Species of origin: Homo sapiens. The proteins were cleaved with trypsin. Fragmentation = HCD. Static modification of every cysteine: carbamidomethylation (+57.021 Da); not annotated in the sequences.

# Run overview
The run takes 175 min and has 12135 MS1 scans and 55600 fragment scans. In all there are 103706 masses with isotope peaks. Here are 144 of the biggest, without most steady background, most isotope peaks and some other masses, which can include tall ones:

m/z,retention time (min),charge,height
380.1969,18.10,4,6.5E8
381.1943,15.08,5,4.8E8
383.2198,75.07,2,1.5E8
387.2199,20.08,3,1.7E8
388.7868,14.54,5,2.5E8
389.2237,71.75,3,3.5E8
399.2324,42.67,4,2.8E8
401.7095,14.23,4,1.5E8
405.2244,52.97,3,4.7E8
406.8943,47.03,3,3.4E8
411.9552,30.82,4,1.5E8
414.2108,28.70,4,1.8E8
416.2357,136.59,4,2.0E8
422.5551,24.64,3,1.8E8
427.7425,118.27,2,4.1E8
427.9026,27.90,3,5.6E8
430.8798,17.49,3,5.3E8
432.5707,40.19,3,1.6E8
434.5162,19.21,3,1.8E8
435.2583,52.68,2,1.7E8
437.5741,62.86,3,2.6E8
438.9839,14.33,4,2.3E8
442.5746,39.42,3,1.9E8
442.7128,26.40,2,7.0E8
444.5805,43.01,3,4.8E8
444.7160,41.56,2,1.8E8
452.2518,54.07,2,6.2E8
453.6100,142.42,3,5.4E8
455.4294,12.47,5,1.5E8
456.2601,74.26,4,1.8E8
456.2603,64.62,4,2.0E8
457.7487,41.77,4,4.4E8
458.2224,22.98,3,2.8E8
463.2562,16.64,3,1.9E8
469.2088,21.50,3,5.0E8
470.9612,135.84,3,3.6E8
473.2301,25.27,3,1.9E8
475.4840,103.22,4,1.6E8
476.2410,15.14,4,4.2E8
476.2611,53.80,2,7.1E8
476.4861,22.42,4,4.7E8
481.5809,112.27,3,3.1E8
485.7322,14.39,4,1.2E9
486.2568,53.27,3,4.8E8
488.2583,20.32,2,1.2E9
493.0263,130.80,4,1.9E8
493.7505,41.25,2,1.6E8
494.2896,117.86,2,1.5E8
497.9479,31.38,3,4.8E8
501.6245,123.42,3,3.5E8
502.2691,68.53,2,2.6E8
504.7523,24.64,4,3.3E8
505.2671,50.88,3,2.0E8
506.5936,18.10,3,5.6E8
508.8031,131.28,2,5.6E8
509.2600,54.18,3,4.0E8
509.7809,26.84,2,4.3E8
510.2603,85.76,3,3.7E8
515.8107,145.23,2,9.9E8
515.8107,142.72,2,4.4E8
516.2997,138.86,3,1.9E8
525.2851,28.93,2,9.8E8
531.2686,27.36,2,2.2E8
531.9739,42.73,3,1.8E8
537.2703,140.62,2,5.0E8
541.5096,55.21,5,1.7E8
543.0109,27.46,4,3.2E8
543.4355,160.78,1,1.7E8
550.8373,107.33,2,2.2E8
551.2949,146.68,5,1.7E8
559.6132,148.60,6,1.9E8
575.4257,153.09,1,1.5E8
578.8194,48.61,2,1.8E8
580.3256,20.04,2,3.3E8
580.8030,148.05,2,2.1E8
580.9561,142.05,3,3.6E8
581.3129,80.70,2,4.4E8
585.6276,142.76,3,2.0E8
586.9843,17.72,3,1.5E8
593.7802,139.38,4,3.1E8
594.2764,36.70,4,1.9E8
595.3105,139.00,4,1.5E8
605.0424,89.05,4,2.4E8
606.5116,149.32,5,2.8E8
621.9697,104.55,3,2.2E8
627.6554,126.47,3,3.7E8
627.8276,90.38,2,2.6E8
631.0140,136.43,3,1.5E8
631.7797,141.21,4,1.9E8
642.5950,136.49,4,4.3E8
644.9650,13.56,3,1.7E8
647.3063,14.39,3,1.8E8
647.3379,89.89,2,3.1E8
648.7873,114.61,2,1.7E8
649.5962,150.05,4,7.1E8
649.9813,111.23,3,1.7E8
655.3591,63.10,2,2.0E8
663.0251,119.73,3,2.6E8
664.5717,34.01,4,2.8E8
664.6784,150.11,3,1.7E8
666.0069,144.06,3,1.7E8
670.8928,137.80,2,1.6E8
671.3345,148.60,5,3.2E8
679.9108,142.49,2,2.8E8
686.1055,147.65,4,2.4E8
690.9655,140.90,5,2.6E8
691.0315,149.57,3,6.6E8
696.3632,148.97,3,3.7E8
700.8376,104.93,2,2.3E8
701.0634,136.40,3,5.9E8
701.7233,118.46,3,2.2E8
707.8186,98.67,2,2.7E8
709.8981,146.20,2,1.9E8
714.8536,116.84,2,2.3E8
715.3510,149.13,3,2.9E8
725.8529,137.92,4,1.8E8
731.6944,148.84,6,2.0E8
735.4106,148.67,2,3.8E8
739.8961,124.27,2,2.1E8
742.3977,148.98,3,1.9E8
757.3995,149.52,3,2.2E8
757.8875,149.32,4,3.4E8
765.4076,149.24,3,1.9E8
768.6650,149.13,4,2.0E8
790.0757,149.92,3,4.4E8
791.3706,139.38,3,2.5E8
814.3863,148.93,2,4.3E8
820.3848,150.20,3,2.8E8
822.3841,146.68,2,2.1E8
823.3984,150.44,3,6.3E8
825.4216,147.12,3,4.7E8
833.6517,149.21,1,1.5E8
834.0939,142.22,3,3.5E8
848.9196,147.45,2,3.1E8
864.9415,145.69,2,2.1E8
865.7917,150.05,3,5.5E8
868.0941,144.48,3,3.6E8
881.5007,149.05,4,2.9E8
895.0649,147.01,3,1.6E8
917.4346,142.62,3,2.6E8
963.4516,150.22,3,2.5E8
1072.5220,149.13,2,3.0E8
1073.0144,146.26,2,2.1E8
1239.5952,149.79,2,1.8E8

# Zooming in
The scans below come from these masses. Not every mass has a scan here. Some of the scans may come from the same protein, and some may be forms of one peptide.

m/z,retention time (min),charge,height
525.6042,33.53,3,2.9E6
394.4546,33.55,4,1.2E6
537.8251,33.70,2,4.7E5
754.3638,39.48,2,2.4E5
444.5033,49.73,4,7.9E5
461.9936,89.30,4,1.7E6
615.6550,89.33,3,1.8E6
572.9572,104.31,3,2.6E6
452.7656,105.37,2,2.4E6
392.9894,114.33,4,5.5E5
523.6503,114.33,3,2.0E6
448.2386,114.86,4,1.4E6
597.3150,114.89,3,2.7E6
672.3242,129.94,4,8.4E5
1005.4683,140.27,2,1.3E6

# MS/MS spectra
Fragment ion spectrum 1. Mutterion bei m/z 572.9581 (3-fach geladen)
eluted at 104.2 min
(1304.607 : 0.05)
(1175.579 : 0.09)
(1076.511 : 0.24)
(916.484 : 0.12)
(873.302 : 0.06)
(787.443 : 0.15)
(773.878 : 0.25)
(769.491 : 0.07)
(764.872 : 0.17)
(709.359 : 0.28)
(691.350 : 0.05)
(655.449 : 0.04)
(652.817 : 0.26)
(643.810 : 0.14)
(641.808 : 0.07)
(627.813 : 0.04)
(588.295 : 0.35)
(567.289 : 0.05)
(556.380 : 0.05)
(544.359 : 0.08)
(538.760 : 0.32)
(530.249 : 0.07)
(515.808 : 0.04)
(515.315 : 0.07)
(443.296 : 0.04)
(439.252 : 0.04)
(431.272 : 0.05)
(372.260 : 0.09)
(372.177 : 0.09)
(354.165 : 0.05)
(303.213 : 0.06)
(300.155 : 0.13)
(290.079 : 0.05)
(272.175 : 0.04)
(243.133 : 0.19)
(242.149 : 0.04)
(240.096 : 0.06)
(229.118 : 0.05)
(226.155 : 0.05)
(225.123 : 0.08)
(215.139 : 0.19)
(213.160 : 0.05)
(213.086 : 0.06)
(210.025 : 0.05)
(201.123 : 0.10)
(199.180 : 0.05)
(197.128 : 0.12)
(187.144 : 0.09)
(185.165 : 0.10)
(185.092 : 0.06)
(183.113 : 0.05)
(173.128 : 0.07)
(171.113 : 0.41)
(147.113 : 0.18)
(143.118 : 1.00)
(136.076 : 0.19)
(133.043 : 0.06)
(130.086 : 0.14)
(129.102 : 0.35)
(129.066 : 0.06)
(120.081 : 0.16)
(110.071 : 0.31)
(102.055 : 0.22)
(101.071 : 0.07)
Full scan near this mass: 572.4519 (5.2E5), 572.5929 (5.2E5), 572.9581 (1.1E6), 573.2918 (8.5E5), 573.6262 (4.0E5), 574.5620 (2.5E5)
Best hit: GLELEVCENELQRK
Est. probability: 0.99
From: Leucine zipper putative tumor suppressor 1 (LZTS1, Q9Y250)
Identified fragments: 101.071 (Imm-Q) | 102.055 (Imm-E) | 129.102 (y1-18) | 130.086 (y1-17) | 133.043 (Imm-C(cam)) | 143.118 (a2) | 147.113 (y1) | 171.113 (b2) | 201.123 (internal EV-28) | 215.139 (internal LE-28) | 225.123 (internal LE-18) | 229.118 (internal EV) | 242.149 (internal LQ) | 243.133 (internal LE) | 290.079 (internal CE) | 300.155 (b3) | 303.213 (y2) | 354.165 (internal ELE-18) | 372.177 (internal ELE) | 431.272 (y3) | 530.249 (y8-17^2) | 538.760 (y8^2) | 544.359 (y4) | 588.295 (y9^2) | 643.810 (y10-18^2) | 652.817 (y10^2) | 709.359 (y11^2) | 764.872 (y12-18^2) | 773.878 (y12^2) | 787.443 (y6) | 916.484 (y7) | 1076.511 (y8) | 1175.579 (y9)

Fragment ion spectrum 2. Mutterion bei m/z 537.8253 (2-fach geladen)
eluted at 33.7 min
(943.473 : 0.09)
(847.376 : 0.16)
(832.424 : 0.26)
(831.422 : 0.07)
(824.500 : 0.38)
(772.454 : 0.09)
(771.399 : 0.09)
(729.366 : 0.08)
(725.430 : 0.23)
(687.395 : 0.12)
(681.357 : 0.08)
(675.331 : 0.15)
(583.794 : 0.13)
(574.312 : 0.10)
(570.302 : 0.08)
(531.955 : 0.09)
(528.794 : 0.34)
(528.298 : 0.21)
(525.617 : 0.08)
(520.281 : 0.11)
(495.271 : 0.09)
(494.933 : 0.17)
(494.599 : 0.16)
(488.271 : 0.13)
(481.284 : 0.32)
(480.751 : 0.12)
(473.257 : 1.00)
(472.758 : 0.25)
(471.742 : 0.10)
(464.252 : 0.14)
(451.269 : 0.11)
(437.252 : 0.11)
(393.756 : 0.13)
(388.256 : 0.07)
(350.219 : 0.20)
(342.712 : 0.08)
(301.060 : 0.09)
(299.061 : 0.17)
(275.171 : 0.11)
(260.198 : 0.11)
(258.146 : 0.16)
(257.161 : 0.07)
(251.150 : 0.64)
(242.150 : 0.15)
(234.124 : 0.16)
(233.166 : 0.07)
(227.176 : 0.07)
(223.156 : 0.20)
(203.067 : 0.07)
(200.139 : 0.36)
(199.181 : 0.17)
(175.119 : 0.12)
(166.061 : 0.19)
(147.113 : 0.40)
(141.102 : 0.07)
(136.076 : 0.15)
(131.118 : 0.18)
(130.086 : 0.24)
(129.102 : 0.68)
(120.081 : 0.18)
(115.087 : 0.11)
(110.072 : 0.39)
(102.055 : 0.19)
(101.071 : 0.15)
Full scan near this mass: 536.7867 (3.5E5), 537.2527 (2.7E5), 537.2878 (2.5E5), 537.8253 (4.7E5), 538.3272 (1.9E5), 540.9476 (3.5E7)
Best hit: LHVSHILQK
Est. probability: 0.99
From: Isoform 2 of Glia-derived nexin (SERPINE2, P07093-2) (or a close relative)
Identified fragments: 101.071 (Imm-Q) | 110.072 (Imm-H) | 129.102 (y1-18) | 130.086 (y1-17) | 147.113 (y1) | 223.156 (a2) | 251.150 (b2) | 257.161 (y2-18) | 258.146 (y2-17) | 275.171 (y2) | 350.219 (b3) | 388.256 (y3) | 437.252 (b4) | 451.269 (internal SHIL) | 481.284 (y8^2) | 574.312 (b5) | 687.395 (b6) | 725.430 (y6) | 824.500 (y7)

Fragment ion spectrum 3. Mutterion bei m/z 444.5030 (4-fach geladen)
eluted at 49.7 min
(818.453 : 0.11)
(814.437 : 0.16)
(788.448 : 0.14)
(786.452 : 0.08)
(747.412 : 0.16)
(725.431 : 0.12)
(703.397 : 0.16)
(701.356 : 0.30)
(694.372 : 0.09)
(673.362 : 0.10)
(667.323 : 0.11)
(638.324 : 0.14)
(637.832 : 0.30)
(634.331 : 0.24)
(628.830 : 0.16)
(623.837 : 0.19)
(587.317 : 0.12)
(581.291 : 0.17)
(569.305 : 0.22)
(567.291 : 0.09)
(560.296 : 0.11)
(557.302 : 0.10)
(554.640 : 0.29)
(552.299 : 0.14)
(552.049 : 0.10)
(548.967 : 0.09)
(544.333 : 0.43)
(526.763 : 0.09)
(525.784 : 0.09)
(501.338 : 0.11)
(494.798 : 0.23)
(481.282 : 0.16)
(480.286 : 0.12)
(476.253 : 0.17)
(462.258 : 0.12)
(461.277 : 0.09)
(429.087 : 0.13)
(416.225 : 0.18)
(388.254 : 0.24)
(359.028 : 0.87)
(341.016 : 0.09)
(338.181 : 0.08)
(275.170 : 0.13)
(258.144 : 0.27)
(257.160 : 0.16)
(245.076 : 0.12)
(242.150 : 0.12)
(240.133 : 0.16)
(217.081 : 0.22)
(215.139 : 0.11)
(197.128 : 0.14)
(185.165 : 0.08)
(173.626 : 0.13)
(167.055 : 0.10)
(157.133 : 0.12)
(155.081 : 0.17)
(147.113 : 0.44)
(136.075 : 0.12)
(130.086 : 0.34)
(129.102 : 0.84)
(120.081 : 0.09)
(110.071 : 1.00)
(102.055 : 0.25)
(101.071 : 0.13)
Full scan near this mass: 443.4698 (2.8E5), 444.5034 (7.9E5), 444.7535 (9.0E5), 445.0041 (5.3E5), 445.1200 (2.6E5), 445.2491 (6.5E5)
Relative to scan 2, this peptide measures about 700.35 Da heavier. The peaks in common include that scan's y1, y2, y3, y6 and y8^2.
Best hit: ITRSENLHVSHILQK
Est. probability: 0.99
From: Isoform 2 of Glia-derived nexin (SERPINE2, P07093-2)
Identified fragments: 101.071 (Imm-Q) | 102.055 (Imm-E) | 110.071 (Imm-H) | 129.102 (y1-18) | 130.086 (y1-17) | 147.113 (y1) | 197.128 (b2-18) | 215.139 (b2) | 217.081 (internal SE) | 242.150 (internal LQ) | 257.160 (y2-18) | 258.144 (y2-17) | 275.170 (y2) | 338.181 (internal SHI) | 388.254 (y3) | 476.253 (b8^2) | 481.282 (y8^2) | 501.338 (y4) | 525.784 (b9^2) | 554.640 (y14^3) | 560.296 (b10-18^2) | 569.305 (b10^2) | 587.317 (b5) | 628.830 (b11-18^2) | 637.832 (b11^2) | 673.362 (a6) | 694.372 (b12^2) | 701.356 (b6) | 725.431 (y6) | 814.437 (b7)

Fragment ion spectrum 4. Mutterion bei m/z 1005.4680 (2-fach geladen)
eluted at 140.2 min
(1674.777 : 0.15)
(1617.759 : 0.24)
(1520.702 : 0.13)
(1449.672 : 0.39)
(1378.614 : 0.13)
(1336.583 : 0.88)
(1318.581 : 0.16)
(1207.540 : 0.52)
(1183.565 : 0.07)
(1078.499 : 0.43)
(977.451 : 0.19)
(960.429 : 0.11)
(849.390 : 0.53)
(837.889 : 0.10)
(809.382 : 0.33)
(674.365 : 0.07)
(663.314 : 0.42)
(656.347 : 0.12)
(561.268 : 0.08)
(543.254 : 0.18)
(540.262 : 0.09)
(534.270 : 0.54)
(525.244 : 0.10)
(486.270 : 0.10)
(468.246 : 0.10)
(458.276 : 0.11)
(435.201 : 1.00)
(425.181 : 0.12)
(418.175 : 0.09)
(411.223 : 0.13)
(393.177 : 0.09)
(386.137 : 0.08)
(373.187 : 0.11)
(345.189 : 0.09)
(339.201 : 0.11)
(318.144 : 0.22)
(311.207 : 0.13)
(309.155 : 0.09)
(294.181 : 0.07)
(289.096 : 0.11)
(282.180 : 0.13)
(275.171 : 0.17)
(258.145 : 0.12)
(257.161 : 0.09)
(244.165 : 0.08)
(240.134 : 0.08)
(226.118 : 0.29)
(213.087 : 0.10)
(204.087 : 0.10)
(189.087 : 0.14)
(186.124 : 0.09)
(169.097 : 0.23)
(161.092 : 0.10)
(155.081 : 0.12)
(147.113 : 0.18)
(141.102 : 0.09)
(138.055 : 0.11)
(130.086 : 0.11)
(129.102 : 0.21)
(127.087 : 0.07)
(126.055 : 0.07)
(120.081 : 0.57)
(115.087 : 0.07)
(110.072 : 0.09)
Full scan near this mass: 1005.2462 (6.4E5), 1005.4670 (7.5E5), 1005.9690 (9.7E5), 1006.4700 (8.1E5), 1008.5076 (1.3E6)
Best hit: TSFGPALEETQWEVCQK
Est. probability: 0.99
From: Leucine zipper putative tumor suppressor 1 (LZTS1, Q9Y250)
Identified fragments: 120.081 (Imm-F) | 127.087 (internal GP-28) | 129.102 (y1-18) | 130.086 (y1-17) | 141.102 (internal PA-28) | 147.113 (y1) | 155.081 (internal GP) | 161.092 (a2) | 169.097 (internal PA) | 189.087 (b2) | 226.118 (internal GPA) | 257.161 (y2-18) | 258.145 (y2-17) | 275.171 (y2) | 282.180 (internal PAL) | 289.096 (internal CQ) | 318.144 (b3-18) | 339.201 (internal GPAL) | 373.187 (internal FGPA) | 393.177 (b4) | 411.223 (internal PALE) | 418.175 (y3-17) | 435.201 (y3) | 534.270 (y4) | 540.262 (internal PALEE) | 543.254 (b6-18) | 561.268 (b6) | 663.314 (y5) | 809.382 (y13^2) | 837.889 (y14^2) | 849.390 (y6) | 960.429 (y7-17) | 977.451 (y7) | 1078.499 (y8) | 1207.540 (y9) | 1318.581 (y10-18) | 1336.583 (y10) | 1449.672 (y11) | 1520.702 (y12) | 1617.759 (y13) | 1674.777 (y14)

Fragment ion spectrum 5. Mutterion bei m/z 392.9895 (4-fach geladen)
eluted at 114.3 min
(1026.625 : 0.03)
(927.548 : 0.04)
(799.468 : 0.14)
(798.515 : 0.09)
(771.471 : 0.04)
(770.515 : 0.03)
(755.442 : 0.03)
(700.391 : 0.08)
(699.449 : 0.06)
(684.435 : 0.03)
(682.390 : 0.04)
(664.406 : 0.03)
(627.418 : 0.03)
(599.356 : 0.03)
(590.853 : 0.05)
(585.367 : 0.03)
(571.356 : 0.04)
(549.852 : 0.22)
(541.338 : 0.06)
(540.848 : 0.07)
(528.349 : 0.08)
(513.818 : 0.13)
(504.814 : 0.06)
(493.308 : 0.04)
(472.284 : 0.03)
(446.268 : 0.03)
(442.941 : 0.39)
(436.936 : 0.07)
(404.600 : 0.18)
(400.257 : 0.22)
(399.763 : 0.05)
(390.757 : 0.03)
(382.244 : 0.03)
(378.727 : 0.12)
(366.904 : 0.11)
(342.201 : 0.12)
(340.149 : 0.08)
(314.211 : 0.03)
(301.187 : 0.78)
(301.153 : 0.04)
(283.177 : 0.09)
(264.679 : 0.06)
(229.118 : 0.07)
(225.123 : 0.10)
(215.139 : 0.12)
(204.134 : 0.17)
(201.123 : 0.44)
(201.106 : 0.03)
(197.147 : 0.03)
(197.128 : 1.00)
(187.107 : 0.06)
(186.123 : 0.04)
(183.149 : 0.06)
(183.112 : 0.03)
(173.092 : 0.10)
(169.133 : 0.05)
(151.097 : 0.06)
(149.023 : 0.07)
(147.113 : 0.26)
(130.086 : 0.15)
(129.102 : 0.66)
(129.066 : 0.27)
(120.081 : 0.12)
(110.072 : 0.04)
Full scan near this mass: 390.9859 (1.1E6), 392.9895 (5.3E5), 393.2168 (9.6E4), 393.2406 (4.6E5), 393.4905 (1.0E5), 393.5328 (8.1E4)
Best hit: EIDLLRTTVKVPGK
Est. probability: 0.99
From: Arf-GAP with GTPase, ANK repeat and PH domain-containing protein 1 (AGAP1, Q9UPQ3) (or a close relative)
Identified fragments: 129.102 (y1-18) | 130.086 (y1-17) | 147.113 (y1) | 151.097 (y3^2) | 169.133 (internal VP-28) | 183.112 (internal TV-18) | 186.123 (y2-18) | 187.107 (y2-17) | 197.128 (internal VP) | 201.123 (internal TV) | 204.134 (y2) | 215.139 (a2) | 225.123 (b2-18) | 229.118 (internal ID) | 264.679 (y5^2) | 283.177 (y3-18) | 301.187 (y3) | 314.211 (y6^2) | 340.149 (b3-18) | 342.201 (internal IDL) | 366.904 (y10^3) | 382.244 (y4-18) | 400.257 (y4) | 404.600 (y11^3) | 442.941 (y12^3) | 472.284 (internal LRTT) | 493.308 (y9^2) | 528.349 (y5) | 540.848 (y10-18^2) | 541.338 (y10-17^2) | 549.852 (y10^2) | 627.418 (y6)

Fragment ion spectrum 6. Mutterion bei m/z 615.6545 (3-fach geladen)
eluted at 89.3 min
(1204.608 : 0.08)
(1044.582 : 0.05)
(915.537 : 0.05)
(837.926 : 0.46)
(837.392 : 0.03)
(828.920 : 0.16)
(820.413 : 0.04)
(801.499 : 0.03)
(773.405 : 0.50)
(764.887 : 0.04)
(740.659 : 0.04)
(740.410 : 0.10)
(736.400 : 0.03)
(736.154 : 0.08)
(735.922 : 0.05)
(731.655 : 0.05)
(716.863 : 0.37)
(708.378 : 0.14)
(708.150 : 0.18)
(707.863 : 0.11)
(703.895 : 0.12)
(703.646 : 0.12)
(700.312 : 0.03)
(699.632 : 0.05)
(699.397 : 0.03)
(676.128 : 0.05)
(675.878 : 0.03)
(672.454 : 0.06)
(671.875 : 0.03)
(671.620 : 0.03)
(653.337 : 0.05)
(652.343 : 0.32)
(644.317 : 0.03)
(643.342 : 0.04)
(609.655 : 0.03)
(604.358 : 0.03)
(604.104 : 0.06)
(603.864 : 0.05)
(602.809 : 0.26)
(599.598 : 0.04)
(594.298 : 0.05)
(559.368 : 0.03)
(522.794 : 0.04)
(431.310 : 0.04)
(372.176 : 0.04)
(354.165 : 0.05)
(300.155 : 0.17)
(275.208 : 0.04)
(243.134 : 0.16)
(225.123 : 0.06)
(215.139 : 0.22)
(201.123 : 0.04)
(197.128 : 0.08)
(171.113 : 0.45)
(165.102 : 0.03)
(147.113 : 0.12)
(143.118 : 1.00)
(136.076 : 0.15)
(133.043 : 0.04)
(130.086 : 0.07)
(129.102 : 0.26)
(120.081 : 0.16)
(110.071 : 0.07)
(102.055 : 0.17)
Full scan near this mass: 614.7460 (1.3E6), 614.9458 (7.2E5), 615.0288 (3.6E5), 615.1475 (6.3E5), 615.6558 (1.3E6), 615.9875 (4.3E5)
Compared with scan 1, this peptide measures about 128.09 Da heavier. Recurring here: that scan's b2, b3 and y1. Shifted by that mass: that scan's y2 to 431.310 (y3 here), y3 to 559.368 (y4 here), y4 to 672.454 (y5 here), y6 to 915.537 (y7 here), y7 to 1044.582 (y8 here).
Best hit: GLELEVCENELQRKK
Est. probability: 0.99
From: Leucine zipper putative tumor suppressor 1 (LZTS1, Q9Y250)
Identified fragments: 102.055 (Imm-E) | 129.102 (y1-18) | 130.086 (y1-17) | 133.043 (Imm-C(cam)) | 143.118 (a2) | 147.113 (y1) | 171.113 (b2) | 215.139 (internal LE-28) | 225.123 (internal LE-18) | 243.134 (internal LE) | 275.208 (y2) | 300.155 (b3) | 354.165 (internal ELE-18) | 372.176 (internal ELE) | 431.310 (y3) | 522.794 (y8^2) | 559.368 (y4) | 594.298 (y9-17^2) | 602.809 (y9^2) | 609.655 (prec-18^3) | 643.342 (y10-18^2) | 652.343 (y10^2) | 672.454 (y5) | 707.863 (y11-18^2) | 716.863 (y11^2) | 764.887 (y12-17^2) | 773.405 (y12^2) | 801.499 (y6) | 828.920 (y13-18^2) | 837.926 (y13^2) | 915.537 (y7) | 1044.582 (y8) | 1204.608 (y9)

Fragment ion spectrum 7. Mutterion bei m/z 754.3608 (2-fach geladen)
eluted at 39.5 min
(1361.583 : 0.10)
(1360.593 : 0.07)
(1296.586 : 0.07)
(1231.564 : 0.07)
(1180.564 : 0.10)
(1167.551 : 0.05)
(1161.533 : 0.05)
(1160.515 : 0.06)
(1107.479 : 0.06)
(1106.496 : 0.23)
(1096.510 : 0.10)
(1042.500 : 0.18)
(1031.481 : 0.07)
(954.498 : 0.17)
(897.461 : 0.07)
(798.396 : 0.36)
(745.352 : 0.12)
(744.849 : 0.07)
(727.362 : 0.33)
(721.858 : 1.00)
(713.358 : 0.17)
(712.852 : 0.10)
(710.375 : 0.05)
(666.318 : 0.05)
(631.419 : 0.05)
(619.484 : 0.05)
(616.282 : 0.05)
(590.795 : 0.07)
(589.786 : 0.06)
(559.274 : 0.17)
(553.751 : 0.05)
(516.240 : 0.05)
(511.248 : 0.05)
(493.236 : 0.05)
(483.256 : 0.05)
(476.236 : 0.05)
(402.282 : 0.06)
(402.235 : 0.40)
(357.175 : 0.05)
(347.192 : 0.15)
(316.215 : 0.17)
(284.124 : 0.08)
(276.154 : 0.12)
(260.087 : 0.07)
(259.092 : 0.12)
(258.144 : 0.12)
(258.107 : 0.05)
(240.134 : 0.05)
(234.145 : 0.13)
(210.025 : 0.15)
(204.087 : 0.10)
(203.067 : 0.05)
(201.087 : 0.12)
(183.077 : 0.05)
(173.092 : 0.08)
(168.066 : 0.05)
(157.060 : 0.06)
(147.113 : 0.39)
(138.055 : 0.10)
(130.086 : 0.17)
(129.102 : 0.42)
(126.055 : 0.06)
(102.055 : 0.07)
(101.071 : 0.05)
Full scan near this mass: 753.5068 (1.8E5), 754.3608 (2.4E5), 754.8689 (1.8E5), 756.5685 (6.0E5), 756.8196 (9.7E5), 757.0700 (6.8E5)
Best hit: no confident match

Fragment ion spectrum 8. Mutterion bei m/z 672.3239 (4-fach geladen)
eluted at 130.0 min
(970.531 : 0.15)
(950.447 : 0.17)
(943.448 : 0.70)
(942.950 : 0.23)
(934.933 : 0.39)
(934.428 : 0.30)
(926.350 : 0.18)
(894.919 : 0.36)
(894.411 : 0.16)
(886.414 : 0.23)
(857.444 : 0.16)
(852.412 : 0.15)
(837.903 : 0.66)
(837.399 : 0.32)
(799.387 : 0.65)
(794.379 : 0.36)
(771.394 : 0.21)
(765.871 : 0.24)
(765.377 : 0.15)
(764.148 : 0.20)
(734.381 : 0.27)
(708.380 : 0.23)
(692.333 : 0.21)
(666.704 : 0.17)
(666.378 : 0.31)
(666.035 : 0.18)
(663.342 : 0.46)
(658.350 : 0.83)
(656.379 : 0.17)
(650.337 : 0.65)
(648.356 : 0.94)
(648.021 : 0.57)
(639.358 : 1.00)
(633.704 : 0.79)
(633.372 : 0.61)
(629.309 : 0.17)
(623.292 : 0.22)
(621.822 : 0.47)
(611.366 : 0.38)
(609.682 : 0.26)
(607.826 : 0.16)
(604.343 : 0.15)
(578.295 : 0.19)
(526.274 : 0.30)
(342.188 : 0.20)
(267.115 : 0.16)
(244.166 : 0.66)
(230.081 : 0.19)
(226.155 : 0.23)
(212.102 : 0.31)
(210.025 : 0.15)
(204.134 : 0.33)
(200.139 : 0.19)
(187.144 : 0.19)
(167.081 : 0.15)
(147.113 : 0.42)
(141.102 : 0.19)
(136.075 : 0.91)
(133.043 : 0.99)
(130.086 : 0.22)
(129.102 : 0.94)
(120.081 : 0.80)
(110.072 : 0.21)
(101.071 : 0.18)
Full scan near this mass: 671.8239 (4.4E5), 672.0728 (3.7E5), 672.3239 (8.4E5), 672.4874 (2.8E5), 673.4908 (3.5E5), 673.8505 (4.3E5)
Best hit: NARPSICPNSGFMEQLRTYQ(deam)EGK selected as M+2
Est. probability: 0.35
Other candidates: NARPSICPNSGFMEQ(deam)LRTYQEGK selected as M+2 0.35; NARPSICPNSGFMEQLRTYQEGK selected as M+3 0.15
The extra dalton could be deamidation or an isotope peak.
From: Dual specificity protein phosphatase 19 (DUSP19, Q8WTR2)
Identified fragments (best match): 101.071 (Imm-Q) | 120.081 (Imm-F) | 129.102 (y1-18) | 130.086 (y1-17) | 133.043 (Imm-C(cam)) | 136.075 (Imm-Y) | 147.113 (y1) | 204.134 (y2) | 342.188 (b3) | 526.274 (b5) | 611.366 (a6) | 629.309 (y16^3) | 639.358 (b6) | 692.333 (y11^2) | 765.871 (y12^2) | 771.394 (a7) | 794.379 (y13^2) | 799.387 (b7) | 837.903 (y14^2) | 886.414 (y15-17^2) | 894.919 (y15^2) | 934.428 (y16-18^2) | 934.933 (y16-17^2) | 943.448 (y16^2)

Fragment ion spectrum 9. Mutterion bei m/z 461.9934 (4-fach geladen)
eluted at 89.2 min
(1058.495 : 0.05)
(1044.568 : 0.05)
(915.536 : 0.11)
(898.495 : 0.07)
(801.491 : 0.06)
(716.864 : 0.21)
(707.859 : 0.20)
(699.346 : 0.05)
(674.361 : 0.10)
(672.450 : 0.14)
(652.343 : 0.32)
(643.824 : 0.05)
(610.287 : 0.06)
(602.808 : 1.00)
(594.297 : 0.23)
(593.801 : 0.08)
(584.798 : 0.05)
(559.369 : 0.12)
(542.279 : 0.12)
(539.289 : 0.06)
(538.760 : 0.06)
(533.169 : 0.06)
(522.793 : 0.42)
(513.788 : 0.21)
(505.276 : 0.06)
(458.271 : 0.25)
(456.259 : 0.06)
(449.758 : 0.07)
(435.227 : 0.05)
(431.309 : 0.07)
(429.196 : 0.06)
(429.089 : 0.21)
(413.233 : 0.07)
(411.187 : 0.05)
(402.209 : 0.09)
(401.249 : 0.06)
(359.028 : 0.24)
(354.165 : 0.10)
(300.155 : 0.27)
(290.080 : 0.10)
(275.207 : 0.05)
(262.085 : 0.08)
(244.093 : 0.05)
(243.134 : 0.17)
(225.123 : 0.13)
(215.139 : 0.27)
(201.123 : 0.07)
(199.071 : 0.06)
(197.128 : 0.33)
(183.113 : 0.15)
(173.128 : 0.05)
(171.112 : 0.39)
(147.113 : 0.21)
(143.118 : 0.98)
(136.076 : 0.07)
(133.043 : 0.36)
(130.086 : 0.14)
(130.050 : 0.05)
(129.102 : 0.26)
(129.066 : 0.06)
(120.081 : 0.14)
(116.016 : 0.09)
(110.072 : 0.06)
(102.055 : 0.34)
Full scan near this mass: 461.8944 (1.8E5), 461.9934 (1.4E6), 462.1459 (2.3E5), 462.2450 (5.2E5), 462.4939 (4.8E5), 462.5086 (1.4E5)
Same neutral mass as scan 6, in a different charge state and at about the same time. Shared peaks include that scan's y5, y6, y7, y8, y8^2, y9^2, y10^2 and y11^2.
Best hit: GLELEVCENELQRKK
Est. probability: 0.99
From: Leucine zipper putative tumor suppressor 1 (LZTS1, Q9Y250)
Identified fragments: 102.055 (Imm-E) | 129.102 (y1-18) | 130.086 (y1-17) | 133.043 (Imm-C(cam)) | 143.118 (a2) | 147.113 (y1) | 171.112 (b2) | 215.139 (internal LE-28) | 225.123 (internal LE-18) | 243.134 (internal LE) | 244.093 (internal EN) | 262.085 (internal CE-28) | 275.207 (y2) | 290.080 (internal CE) | 300.155 (b3) | 401.249 (y6^2) | 402.209 (y9^3) | 431.309 (y3) | 435.227 (y10^3) | 449.758 (y7-17^2) | 458.271 (y7^2) | 513.788 (y8-18^2) | 522.793 (y8^2) | 533.169 (internal CENE) | 542.279 (b5) | 559.369 (y4) | 593.801 (y9-18^2) | 594.297 (y9-17^2) | 602.808 (y9^2) | 643.824 (y10-17^2) | 652.343 (y10^2) | 672.450 (y5) | 707.859 (y11-18^2) | 716.864 (y11^2) | 801.491 (y6) | 915.536 (y7) | 1044.568 (y8)

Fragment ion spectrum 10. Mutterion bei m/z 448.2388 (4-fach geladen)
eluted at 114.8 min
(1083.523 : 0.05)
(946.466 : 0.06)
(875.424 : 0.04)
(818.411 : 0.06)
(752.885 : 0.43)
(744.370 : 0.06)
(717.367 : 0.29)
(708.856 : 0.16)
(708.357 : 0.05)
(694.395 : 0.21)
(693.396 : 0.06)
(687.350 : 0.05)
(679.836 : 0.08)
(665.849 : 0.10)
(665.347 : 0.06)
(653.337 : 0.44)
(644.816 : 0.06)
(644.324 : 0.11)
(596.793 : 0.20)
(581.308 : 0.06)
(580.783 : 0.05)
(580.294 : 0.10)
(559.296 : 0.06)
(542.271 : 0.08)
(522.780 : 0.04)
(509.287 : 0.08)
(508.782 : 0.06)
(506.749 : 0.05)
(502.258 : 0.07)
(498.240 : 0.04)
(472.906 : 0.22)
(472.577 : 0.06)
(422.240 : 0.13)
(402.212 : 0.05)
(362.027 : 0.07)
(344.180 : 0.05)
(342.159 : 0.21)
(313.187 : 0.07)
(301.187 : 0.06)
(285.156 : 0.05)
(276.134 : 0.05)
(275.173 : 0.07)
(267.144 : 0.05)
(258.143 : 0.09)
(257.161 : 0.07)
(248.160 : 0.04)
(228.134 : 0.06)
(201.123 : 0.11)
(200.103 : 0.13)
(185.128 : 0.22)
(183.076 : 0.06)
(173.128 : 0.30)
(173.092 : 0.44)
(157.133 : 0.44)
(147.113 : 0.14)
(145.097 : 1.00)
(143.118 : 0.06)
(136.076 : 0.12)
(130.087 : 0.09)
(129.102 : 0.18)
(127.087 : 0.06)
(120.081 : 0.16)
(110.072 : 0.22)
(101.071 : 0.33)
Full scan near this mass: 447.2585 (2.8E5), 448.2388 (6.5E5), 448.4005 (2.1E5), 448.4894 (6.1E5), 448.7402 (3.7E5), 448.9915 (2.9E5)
Best hit: TALAQIFRSDGAHFQK
Est. probability: 0.99
From: Intraflagellar transport protein 27 homolog (IFT27, Q9BW83)
Identified fragments: 101.071 (Imm-Q) | 110.072 (Imm-H) | 120.081 (Imm-F) | 129.102 (y1-18) | 130.087 (y1-17) | 145.097 (a2) | 147.113 (y1) | 157.133 (internal AL-28) | 173.092 (b2) | 185.128 (internal AL) | 200.103 (internal AQ) | 257.161 (y2-18) | 258.143 (y2-17) | 275.173 (y2) | 276.134 (internal FQ) | 313.187 (internal LAQ) | 344.180 (y6^2) | 422.240 (y3) | 502.258 (y13^3) | 542.271 (y4-17) | 559.296 (y4) | 596.793 (y10^2) | 644.324 (y11-18^2) | 644.816 (y11-17^2) | 653.337 (y11^2) | 687.350 (y6) | 708.357 (y12-18^2) | 708.856 (y12-17^2) | 717.367 (y12^2) | 744.370 (y13-17^2) | 752.885 (y13^2)

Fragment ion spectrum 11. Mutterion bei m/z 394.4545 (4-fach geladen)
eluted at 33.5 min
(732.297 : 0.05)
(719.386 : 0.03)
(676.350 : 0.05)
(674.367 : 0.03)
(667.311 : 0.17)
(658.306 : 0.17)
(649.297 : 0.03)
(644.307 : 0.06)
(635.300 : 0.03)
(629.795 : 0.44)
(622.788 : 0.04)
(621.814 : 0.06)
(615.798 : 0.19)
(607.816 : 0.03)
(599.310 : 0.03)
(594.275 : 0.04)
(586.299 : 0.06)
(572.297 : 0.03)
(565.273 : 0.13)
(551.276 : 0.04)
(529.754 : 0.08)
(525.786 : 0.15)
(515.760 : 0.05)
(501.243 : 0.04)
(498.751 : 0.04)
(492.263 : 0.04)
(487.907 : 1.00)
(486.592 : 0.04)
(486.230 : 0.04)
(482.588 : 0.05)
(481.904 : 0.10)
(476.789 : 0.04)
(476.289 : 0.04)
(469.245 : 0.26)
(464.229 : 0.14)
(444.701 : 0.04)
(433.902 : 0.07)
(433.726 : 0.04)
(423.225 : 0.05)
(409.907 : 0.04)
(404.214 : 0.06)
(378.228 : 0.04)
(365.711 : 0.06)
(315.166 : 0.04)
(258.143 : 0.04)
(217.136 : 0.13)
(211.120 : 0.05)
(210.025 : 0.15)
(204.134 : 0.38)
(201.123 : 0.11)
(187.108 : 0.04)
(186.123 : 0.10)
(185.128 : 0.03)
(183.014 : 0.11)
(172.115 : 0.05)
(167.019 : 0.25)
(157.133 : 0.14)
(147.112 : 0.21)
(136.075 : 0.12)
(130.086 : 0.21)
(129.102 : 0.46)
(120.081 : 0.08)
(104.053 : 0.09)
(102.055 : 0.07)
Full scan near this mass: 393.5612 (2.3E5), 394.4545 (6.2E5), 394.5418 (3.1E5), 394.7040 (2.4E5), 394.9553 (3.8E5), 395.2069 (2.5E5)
Best hit: LAREEMDRAVAEGK
Est. probability: 0.99
From: Bifunctional coenzyme A synthase (COASY, Q13057)
Identified fragments: 102.055 (Imm-E) | 104.053 (Imm-M) | 129.102 (y1-18) | 130.086 (y1-17) | 147.112 (y1) | 157.133 (a2) | 185.128 (b2) | 186.123 (y2-18) | 187.108 (y2-17) | 204.134 (y2) | 315.166 (y3-18) | 365.711 (y7^2) | 404.214 (y4) | 423.225 (y8^2) | 464.229 (y12^3) | 486.230 (internal AREE) | 487.907 (y13^3) | 501.243 (b8^2) | 586.299 (b10^2) | 599.310 (b5) | 621.814 (b11^2)

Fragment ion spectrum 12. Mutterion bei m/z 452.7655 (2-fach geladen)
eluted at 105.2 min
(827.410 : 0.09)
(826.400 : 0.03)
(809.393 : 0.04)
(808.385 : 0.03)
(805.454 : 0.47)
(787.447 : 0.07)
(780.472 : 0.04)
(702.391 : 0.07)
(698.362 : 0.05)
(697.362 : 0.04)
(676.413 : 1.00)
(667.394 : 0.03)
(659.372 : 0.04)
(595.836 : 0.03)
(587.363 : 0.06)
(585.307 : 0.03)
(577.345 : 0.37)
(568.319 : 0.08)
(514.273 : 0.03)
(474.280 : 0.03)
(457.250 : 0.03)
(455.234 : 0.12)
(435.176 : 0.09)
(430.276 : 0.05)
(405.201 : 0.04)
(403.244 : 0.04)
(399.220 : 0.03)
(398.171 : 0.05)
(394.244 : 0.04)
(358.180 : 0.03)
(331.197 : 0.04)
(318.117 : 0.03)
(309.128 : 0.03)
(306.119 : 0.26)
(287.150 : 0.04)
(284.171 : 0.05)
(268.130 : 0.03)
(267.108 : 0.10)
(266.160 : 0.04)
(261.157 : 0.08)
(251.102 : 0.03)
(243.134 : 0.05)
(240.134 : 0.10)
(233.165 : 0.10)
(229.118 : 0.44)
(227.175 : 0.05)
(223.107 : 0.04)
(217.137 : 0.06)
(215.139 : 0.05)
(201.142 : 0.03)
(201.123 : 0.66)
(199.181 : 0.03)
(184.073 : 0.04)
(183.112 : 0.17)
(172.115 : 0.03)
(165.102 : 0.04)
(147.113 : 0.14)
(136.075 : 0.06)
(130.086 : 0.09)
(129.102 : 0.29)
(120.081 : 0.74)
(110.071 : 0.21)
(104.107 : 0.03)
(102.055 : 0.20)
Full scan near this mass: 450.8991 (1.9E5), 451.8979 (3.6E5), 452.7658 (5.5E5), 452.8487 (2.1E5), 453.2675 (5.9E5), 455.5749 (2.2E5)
Best hit: VEVFRALA
Est. probability: 0.99
From: Intraflagellar transport protein 27 homolog (IFT27, Q9BW83)
Identified fragments: 102.055 (Imm-E) | 120.081 (Imm-F) | 201.123 (a2) | 229.118 (b2) | 403.244 (internal VFR) | 430.276 (y4) | 474.280 (internal VFRA) | 577.345 (y5) | 676.413 (y6) | 702.391 (b6) | 787.447 (y7-18) | 805.454 (y7)

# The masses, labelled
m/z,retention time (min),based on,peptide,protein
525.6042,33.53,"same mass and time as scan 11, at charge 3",LAREEMDRAVAEGK,COASY
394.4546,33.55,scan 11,LAREEMDRAVAEGK,COASY
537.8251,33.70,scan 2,LHVSHILQK,SERPINE2 (or a close relative)
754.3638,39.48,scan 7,unlabelled,-
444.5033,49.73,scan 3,ITRSENLHVSHILQK,SERPINE2
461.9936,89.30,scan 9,GLELEVCENELQRKK,LZTS1
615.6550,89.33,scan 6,GLELEVCENELQRKK,LZTS1
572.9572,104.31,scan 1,GLELEVCENELQRK,LZTS1
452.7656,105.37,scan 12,VEVFRALA,IFT27
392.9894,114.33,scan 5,EIDLLRTTVKVPGK,AGAP1 (or a close relative)
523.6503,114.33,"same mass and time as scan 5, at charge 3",EIDLLRTTVKVPGK,AGAP1 (or a close relative)
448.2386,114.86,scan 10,TALAQIFRSDGAHFQK,IFT27
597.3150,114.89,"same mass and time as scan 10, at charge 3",TALAQIFRSDGAHFQK,IFT27
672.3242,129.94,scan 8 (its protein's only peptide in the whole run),NARPSICPNSGFMEQLRTYQ(deam)EGK selected as M+2 (uncertain),DUSP19 (rests on one peptide)
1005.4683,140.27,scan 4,TSFGPALEETQWEVCQK,LZTS1

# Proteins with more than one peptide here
- Scans 1, 4, 6 and 9: 3 peptides of Leucine zipper putative tumor suppressor 1 (LZTS1, Q9Y250). These scans cover residues 371-387 and 444-458 of its 596 residues.
- Scans 2 and 3: 2 peptides of Isoform 2 of Glia-derived nexin (SERPINE2, P07093-2). These scans cover residues 327-341 of its 397 residues. 1 of the peptides could also come from a close relative.
- Scans 10 and 12: 2 peptides of Intraflagellar transport protein 27 homolog (IFT27, Q9BW83). These scans cover residues 19-34 and 179-186 of its 186 residues.